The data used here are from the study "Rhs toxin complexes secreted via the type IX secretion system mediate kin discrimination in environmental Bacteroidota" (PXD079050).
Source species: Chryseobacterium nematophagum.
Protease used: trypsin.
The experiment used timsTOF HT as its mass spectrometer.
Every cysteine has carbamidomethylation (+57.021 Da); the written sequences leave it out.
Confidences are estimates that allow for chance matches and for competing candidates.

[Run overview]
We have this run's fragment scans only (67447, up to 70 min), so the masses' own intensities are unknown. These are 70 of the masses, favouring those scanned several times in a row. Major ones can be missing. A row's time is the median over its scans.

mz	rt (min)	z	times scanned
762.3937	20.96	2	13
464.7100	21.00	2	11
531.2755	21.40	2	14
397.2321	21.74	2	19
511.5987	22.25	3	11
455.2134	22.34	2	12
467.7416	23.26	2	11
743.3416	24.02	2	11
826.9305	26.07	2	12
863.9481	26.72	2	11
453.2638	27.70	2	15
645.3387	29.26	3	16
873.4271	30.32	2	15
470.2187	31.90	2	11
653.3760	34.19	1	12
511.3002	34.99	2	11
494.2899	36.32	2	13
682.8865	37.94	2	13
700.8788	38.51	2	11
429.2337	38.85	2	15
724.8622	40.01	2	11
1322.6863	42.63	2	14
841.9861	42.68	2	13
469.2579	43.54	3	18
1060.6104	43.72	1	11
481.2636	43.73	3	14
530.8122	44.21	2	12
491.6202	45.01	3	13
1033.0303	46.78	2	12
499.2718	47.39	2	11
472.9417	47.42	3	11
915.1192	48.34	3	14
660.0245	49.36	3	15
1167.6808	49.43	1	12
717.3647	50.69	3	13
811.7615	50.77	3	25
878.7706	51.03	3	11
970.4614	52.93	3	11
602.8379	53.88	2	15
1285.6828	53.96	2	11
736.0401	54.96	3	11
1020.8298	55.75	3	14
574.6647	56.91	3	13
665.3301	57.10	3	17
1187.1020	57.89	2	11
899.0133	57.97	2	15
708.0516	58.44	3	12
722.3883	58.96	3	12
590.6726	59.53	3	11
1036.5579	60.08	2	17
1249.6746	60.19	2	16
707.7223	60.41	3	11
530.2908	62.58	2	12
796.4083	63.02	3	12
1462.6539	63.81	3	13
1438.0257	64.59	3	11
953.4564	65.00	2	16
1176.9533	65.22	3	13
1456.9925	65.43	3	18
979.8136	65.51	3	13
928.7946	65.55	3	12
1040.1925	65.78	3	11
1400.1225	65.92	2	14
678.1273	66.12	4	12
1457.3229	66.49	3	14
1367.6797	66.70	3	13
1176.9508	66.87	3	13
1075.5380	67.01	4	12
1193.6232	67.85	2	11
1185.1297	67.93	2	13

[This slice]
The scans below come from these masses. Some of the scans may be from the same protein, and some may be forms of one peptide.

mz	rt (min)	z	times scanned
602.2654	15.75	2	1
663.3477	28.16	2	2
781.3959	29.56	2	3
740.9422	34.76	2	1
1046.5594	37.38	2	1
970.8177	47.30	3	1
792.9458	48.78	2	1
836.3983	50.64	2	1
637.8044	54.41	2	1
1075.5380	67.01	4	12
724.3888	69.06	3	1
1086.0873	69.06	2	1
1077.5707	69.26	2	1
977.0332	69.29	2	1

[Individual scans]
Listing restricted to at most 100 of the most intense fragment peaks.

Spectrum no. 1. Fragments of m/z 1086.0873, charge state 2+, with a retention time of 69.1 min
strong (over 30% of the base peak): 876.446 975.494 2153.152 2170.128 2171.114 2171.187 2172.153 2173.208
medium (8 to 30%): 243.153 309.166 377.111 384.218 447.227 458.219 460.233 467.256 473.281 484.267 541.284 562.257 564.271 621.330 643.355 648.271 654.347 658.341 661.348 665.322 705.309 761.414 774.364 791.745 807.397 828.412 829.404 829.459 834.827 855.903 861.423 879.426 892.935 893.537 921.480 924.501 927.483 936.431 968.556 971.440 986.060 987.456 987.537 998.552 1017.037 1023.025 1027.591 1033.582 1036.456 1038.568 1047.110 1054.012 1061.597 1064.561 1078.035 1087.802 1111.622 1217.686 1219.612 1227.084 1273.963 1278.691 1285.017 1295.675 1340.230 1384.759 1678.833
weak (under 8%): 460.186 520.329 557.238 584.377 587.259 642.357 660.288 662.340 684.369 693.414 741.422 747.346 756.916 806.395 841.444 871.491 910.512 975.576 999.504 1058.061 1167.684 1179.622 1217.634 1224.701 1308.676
Matched peaks:
| m/z | ion |
|---|---|
| 661.348 | y6 |
| 876.446 | y9 |
| 975.494 | y10 |
| 1217.634 | y12 |
| 384.218 | b4 |
| 841.444 | b8 |
| 467.256 | b5-H2O |
| 1179.622 | b11-NH3 |
| 1278.691 | b12-NH3 |
Possible sequences:
* QAAITNEILEIVSGAEALKNS (confidence 0.90)

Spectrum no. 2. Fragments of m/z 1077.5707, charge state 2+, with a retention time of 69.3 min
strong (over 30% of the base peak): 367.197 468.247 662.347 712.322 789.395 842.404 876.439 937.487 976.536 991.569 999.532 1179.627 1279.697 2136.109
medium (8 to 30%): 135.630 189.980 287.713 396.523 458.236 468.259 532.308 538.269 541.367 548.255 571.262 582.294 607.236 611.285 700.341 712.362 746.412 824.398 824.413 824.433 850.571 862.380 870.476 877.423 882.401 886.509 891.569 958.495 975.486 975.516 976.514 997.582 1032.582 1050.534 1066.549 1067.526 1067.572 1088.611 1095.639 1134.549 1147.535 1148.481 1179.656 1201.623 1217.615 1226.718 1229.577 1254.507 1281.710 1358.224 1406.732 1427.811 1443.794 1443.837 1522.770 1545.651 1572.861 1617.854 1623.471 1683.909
Relative to scan 1, this peptide measures about 17.03 Da lighter. The peaks in common include scan 1's y9, y10 and y12. Shifted by that mass: scan 1's b8 to 824.413.
Matched peaks:
| m/z | ion |
|---|---|
| 532.308 | y5 |
| 789.395 | y8 |
| 876.439 | y9 |
| 975.516 | y10 |
| 1088.611 | y11 |
| 1217.615 | y12 |
| 1443.794 | y14 |
| 1572.861 | y15 |
| 367.197 | b4 |
| 468.247 | b5 |
| 582.294 | b6 |
| 824.413 | b8 |
| 937.487 | b9 |
| 1066.549 | b10 |
| 1179.627 | b11 |
| 958.495 | y10-NH3 |
Possible sequences:
* (-17.03)-QAAITNEILEIVSGAEALKNS (confidence 0.99)

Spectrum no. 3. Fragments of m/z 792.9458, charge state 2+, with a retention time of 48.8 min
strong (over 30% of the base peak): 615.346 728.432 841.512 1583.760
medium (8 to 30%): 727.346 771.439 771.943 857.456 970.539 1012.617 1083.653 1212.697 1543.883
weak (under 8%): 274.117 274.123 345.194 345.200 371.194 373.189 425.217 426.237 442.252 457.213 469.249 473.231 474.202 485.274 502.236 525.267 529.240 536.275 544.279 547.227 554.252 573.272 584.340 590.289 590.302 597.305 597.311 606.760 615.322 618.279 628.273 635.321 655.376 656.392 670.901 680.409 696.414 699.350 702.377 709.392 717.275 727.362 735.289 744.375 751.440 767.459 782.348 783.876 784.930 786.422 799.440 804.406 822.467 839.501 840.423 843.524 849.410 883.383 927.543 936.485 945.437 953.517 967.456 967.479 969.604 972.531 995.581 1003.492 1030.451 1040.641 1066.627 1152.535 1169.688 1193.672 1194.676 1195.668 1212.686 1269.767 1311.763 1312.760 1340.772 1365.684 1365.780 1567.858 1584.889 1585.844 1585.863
Matched peaks: nothing assigned
Possible sequences: unknown

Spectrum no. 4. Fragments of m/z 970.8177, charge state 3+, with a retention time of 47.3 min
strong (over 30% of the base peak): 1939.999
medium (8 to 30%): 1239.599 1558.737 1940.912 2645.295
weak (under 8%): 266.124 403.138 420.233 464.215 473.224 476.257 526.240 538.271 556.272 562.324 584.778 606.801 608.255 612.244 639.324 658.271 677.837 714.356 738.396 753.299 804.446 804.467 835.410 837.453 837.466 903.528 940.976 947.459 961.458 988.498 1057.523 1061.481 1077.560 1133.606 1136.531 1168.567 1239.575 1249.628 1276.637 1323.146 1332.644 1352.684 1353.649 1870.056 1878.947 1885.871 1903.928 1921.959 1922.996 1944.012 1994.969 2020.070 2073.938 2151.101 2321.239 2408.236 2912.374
Matched peaks:
| m/z | ion |
|---|---|
| 1061.481 | y9 |
| 1332.644 | y12 |
| 1558.737 | y14 |
| 2073.938 | y19 |
| 1136.531 | y21++ |
| 2645.295 | y24 |
| 1323.146 | y24++ |
| 266.124 | b2 |
| 526.240 | b4 |
| 639.324 | b5 |
| 738.396 | b6 |
| 837.466 | b7 |
| 476.257 | b8++ |
| 556.272 | b9++ |
| 1168.567 | b10 |
| 584.778 | b10++ |
| 1239.599 | b11 |
| 1352.684 | b12 |
| 1249.628 | b23++ |
| 403.138 | int NCGA |
Possible sequences:
* HQPYIVVNCGAIPEGTIDSELFGHEK (confidence 0.99)
Apparently also in the isolation window: NSYVVKIVSDSGETVNTK [z=2] - b4 464.215, y5 562.324, b7 804.467, y8 835.410, b8 903.528

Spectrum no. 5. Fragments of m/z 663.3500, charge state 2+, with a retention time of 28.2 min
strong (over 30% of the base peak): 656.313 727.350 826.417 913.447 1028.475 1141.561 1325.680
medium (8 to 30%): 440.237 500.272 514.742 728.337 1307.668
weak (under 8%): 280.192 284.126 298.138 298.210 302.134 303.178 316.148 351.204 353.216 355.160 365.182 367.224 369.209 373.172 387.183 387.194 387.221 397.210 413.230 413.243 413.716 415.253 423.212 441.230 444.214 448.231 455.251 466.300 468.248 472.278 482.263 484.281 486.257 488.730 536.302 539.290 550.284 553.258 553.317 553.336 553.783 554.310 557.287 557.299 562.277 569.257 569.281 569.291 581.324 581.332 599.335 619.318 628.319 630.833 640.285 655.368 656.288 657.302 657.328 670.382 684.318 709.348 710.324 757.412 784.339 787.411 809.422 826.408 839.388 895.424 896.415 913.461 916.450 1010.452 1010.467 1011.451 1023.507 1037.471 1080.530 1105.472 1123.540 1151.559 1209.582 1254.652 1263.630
Matched peaks:
| m/z | ion |
|---|---|
| 303.178 | y3 |
| 440.237 | y4 |
| 569.281 | y5 |
| 656.313 | y6 |
| 727.350 | y7 |
| 826.417 | y8 |
| 413.716 | y8++ |
| 913.447 | y9 |
| 1028.475 | y10 |
| 514.742 | y10++ |
| 1141.561 | y11 |
| 1254.652 | y12 |
| 298.210 | b3 |
| 413.243 | b4 |
| 500.272 | b5 |
| 599.335 | b6 |
| 670.382 | b7 |
| 757.412 | b8 |
| 1023.507 | b10 |
| 1080.530 | b11 |
| 1151.559 | b12 |
| 423.212 | y4-NH3 |
| 709.348 | y7-H2O |
| 710.324 | y7-NH3 |
| 895.424 | y9-H2O |
| 896.415 | y9-NH3 |
| 448.231 | y9-H2O++ |
| 1010.467 | y10-H2O |
| 1011.451 | y10-NH3 |
| 1123.540 | y11-H2O |
| 562.277 | y11-H2O++ |
| 619.318 | y12-NH3++ |
| 482.263 | b5-H2O |
| 581.332 | b6-H2O |
| 472.278 | a5 |
| 1325.680 | p |
| 284.126 | int DSV-H2O |
| 298.138 | int LDS-H2O |
| 302.134 | int DSV |
| 316.148 | int LDS |
| 373.172 | int DSVA |
Possible sequences:
* AILDSVASEHGAR (confidence 0.99)

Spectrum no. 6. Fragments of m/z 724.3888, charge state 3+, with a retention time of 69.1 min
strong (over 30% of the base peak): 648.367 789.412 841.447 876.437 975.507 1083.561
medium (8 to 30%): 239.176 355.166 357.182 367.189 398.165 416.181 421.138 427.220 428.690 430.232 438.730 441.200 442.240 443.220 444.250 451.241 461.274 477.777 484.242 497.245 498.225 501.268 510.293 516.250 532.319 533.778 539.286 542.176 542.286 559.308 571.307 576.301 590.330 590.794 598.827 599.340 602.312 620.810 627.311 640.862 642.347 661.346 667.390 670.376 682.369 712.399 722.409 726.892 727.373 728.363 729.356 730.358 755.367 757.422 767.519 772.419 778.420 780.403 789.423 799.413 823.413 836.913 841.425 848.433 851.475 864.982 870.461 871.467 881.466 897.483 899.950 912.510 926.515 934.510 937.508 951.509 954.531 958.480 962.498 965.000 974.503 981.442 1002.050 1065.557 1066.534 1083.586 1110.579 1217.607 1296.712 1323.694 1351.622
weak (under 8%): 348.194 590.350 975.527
Same neutral mass as scan 1, at another charge and at about the same time. Recurring here: scan 1's b8, y6, y9 and y10.
Matched peaks:
| m/z | ion |
|---|---|
| 348.194 | y3 |
| 461.274 | y4 |
| 532.319 | y5 |
| 661.346 | y6 |
| 789.412 | y8 |
| 876.437 | y9 |
| 438.730 | y9++ |
| 975.507 | y10 |
| 722.409 | y14++ |
| 728.363 | b7 |
| 841.447 | b8 |
| 954.531 | b9 |
| 1083.561 | b10 |
| 444.250 | y4-NH3 |
| 958.480 | y10-NH3 |
| 778.420 | y15-NH3++ |
| 937.508 | b9-NH3 |
| 1065.557 | b10-H2O |
| 1066.534 | b10-NH3 |
Possible sequences:
* QAAITNEILEIVSGAEALKNS (confidence 0.99)

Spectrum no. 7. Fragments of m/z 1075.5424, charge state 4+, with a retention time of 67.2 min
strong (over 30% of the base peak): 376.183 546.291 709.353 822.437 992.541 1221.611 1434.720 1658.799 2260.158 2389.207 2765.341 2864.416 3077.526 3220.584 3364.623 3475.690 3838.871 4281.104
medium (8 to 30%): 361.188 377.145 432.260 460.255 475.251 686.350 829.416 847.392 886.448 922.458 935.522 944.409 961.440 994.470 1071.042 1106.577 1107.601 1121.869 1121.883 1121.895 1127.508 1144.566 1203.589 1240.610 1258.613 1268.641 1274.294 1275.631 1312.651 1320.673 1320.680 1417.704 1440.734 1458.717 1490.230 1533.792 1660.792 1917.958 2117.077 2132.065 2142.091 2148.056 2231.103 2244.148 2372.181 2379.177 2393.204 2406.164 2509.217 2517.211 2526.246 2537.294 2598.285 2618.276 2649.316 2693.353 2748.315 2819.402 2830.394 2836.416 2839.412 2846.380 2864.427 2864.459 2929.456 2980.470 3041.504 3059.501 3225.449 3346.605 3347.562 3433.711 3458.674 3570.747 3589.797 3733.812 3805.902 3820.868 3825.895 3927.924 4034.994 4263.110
Matched peaks: nothing assigned
Possible sequences: unidentified
Several fragments fit a peptide of similar m/z: VFNVSDNANPSLISEAIFNKVEFNDVNVDNGILYAVGGDK [z=4] - b3 361.188, y4 376.183, b4 460.255, y5 475.251, y6 546.291, y7 709.353, y8 822.437, b8 847.392, y9 935.522, b9 961.440, y10 992.541, y11 1106.577, y12 1221.611, b12 1258.613, y13 1320.680, y14 1434.720, b14 1458.717, y15 1533.792, b16 1658.799, b21 2260.158, b22 2389.207, b25 2765.341, b26 2864.416, b28 3077.526, b33 3589.797, y36 3838.871

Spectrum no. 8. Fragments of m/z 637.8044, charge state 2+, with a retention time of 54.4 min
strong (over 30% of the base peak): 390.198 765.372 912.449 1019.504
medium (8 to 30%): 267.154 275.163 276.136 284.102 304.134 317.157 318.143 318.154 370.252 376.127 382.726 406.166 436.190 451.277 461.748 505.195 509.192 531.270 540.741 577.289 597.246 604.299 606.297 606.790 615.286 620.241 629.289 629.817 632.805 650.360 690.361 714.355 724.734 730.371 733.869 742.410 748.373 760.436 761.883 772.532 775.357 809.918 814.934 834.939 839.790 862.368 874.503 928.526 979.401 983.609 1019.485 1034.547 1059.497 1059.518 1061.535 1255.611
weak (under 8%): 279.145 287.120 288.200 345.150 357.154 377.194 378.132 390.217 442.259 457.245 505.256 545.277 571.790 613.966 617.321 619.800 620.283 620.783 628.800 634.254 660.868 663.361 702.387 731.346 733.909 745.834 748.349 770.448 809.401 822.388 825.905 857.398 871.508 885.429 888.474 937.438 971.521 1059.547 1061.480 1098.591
Matched peaks:
| m/z | ion |
|---|---|
| 390.198 | y4 |
| 650.360 | y6 |
| 765.372 | y7 |
| 912.449 | y8 |
| 1059.518 | y9 |
| 885.429 | b7 |
| 748.349 | y7-NH3 |
| 571.790 | y10-H2O++ |
| 345.150 | b3-H2O |
| 628.800 | p-H2O++ |
| 629.289 | p-NH3++ |
Possible sequences:
* NTFFDFIDAGK (confidence 0.99)

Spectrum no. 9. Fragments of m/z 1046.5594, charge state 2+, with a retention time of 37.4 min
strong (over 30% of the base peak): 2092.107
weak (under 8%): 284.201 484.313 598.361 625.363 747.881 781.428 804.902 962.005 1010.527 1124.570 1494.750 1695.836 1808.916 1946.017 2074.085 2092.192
Matched peaks:
| m/z | ion |
|---|---|
| 625.363 | y5 |
| 1010.527 | y9 |
| 1124.570 | y10 |
| 1494.750 | y14 |
| 747.881 | y14++ |
| 804.902 | y16++ |
| 1695.836 | y17 |
| 1808.916 | y18 |
| 284.201 | b3 |
| 484.313 | b5 |
| 598.361 | b7 |
| 1946.017 | b20 |
| 2092.107 | p |
Possible sequences:
* GIILSGGPSSVNAENAHLVEK (confidence 0.90)

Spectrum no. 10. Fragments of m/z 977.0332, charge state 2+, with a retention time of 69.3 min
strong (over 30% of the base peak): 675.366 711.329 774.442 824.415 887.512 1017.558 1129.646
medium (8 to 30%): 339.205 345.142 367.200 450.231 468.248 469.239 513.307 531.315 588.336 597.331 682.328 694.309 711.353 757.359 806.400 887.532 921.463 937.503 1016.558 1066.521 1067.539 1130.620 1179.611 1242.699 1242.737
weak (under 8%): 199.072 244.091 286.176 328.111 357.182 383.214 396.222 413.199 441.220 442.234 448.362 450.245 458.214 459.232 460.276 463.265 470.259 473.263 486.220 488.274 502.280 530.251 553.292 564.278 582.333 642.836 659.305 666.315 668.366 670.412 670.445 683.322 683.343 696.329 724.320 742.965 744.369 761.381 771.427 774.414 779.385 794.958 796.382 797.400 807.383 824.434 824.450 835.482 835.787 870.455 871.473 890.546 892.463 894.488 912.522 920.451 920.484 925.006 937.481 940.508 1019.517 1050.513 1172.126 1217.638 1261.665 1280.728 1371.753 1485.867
Against scan 2, this peptide measures about 201.07 Da lighter. Shared peaks include that scan's b4, b5, b8, b9 and b11. Shifted by that mass: scan 2's y9 to 675.366 (y7 here), y10 to 774.442 (y8 here), y12 to 1016.558 (y10 here), y14 to 1242.737 (y12 here).
Matched peaks:
| m/z | ion |
|---|---|
| 460.276 | y4 |
| 531.315 | y5 |
| 588.336 | y6 |
| 675.366 | y7 |
| 774.442 | y8 |
| 887.512 | y9 |
| 1016.558 | y10 |
| 1129.646 | y11 |
| 1242.737 | y12 |
| 1371.753 | y13 |
| 367.200 | b4 |
| 468.248 | b5 |
| 711.329 | b7 |
| 824.415 | b8 |
| 937.503 | b9 |
| 1066.521 | b10 |
| 1179.611 | b11 |
| 513.307 | y5-H2O |
| 912.522 | y18-H2O++ |
| 450.231 | b5-H2O |
| 564.278 | b6-H2O |
| 694.309 | b7-NH3 |
| 806.400 | b8-H2O |
| 807.383 | b8-NH3 |
| 920.484 | b9-NH3 |
| 1261.665 | b12-NH3 |
| 339.205 | a4 |
| 244.091 | int NE |
| 286.176 | int AIT |
| 345.142 | int TNE |
| 470.259 | int NEIL |
Possible sequences:
* (-17.03)-QAAITNEILEIVSGAEALK (confidence 0.99)

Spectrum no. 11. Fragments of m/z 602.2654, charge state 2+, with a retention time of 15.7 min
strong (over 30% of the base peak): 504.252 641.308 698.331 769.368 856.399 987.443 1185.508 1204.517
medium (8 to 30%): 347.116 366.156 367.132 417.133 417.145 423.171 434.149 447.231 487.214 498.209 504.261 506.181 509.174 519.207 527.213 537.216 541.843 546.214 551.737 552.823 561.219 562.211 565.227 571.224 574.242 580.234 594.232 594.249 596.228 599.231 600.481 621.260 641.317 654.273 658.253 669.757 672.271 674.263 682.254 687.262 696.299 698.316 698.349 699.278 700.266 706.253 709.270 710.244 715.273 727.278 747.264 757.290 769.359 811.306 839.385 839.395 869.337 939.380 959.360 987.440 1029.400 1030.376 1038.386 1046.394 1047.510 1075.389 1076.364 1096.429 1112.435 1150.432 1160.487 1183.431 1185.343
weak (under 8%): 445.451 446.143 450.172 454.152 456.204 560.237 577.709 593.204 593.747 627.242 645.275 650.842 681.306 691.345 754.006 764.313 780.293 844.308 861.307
Matched peaks:
| m/z | ion |
|---|---|
| 447.231 | y5 |
| 504.252 | y6 |
| 641.308 | y7 |
| 698.331 | y8 |
| 769.368 | y9 |
| 856.399 | y10 |
| 987.443 | y11 |
| 551.737 | y12++ |
| 700.266 | b7 |
| 757.290 | b8 |
| 1029.400 | b12 |
| 681.306 | y8-NH3 |
| 417.145 | b4-H2O |
| 682.254 | b7-H2O |
| 672.271 | a7 |
| 593.747 | p-NH3++ |
Possible sequences:
* TDMSAGHGGASGR (confidence 0.99)

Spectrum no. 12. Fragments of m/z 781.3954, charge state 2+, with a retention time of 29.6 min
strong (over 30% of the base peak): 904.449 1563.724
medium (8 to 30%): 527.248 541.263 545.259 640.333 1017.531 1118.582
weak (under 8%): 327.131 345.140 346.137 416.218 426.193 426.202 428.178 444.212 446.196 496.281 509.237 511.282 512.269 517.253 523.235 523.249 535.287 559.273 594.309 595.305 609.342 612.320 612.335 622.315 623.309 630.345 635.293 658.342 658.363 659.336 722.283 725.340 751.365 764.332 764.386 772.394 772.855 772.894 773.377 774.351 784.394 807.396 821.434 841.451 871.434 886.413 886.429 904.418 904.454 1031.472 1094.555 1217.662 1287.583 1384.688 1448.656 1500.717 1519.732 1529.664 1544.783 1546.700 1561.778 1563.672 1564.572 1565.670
Matched peaks: nothing assigned
Possible sequences: no peptide assigned

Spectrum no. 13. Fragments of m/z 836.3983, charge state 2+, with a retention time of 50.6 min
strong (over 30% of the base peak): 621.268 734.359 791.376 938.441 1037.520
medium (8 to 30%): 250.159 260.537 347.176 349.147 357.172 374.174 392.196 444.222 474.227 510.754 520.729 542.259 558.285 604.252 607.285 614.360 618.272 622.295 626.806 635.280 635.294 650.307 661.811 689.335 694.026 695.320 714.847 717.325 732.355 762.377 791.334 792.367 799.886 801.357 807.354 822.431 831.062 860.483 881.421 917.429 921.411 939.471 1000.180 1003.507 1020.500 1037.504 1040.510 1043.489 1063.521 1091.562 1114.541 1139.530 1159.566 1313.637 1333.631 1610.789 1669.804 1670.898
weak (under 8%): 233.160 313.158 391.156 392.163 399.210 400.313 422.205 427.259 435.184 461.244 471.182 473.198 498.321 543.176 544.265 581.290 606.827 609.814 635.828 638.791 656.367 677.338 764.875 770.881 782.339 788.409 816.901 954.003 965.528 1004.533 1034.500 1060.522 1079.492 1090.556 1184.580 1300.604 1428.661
Matched peaks:
| m/z | ion |
|---|---|
| 461.244 | y4 |
| 621.268 | y5 |
| 791.376 | y7 |
| 1037.504 | y9 |
| 1184.580 | y10 |
| 770.881 | y13++ |
| 374.174 | b3 |
| 635.280 | b5 |
| 734.359 | b6 |
| 881.421 | b7 |
| 938.441 | b8 |
| 604.252 | y5-NH3 |
| 1020.500 | y9-NH3 |
| 510.754 | y9-NH3++ |
| 762.377 | y13-NH3++ |
| 471.182 | b4-NH3 |
| 717.325 | b6-NH3 |
| 921.411 | b8-NH3 |
| 1034.500 | b9-NH3 |
Possible sequences:
* MLENFVFGICNAEK (confidence 0.99)

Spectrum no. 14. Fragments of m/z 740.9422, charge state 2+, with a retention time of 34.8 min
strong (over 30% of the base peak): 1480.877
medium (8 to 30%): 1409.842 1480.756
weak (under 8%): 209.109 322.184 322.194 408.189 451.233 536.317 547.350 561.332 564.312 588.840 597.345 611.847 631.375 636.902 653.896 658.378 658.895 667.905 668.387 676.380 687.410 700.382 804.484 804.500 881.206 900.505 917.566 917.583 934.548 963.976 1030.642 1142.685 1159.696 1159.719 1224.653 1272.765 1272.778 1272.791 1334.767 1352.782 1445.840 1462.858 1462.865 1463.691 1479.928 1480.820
Matched peaks:
| m/z | ion |
|---|---|
| 547.350 | y5 |
| 676.380 | y6 |
| 804.484 | y7 |
| 917.566 | y8 |
| 1030.642 | y9 |
| 1159.696 | y10 |
| 1272.778 | y11 |
| 636.902 | y11++ |
| 1409.842 | y12 |
| 322.184 | b3 |
| 451.233 | b4 |
| 564.312 | b5 |
| 934.548 | b8 |
| 1334.767 | b12 |
| 658.378 | y6-H2O |
| 1142.685 | y10-NH3 |
| 658.895 | b12-H2O++ |
| 536.317 | a5 |
| 1480.877 | p |
Possible sequences:
* AHLEIIKESSLLK (confidence 0.99)

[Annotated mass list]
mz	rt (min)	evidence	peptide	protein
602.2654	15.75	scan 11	TDMSAGHGGASGR	Proline-specific endopeptidase (A0A3M7LFX3)
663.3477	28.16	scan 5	AILDSVASEHGAR	atpG
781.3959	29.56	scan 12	unassigned	-
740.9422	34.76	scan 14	AHLEIIKESSLLK	guaA
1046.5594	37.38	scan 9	GIILSGGPSSVNAENAHLVEK	guaA
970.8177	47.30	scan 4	HQPYIVVNCGAIPEGTIDSELFGHEK	Sigma-54-dependent Fis family transcriptional regulator (A0A3M7TC78)
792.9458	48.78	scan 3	unassigned	-
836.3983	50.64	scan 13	MLENFVFGICNAEK	guaA
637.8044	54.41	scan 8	NTFFDFIDAGK	Proline-specific endopeptidase (A0A3M7LFX3)
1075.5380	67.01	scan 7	unassigned	-
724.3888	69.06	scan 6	QAAITNEILEIVSGAEALKNS	atpG
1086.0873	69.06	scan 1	QAAITNEILEIVSGAEALKNS	atpG
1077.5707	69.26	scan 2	(-17.03)-QAAITNEILEIVSGAEALKNS	atpG
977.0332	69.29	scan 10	(-17.03)-QAAITNEILEIVSGAEALK	atpG

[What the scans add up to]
- Scans 1, 2, 5, 6 and 10: 3 peptides of ATP synthase gamma chain (atpG, A0A3M7LA47). These scans cover residues 228-240 and 267-287 of its 287 residues.
- Scans 8 and 11: 2 peptides of Proline-specific endopeptidase (D1632_03080, A0A3M7LFX3). These scans cover residues 505-515 and 648-660 of its 683 residues.
- Scans 9, 13 and 14: 3 peptides of GMP synthase [glutamine-hydrolyzing] (guaA, A0A3M7LCH9). These scans cover residues 48-68, 106-118 and 178-191 of its 509 residues.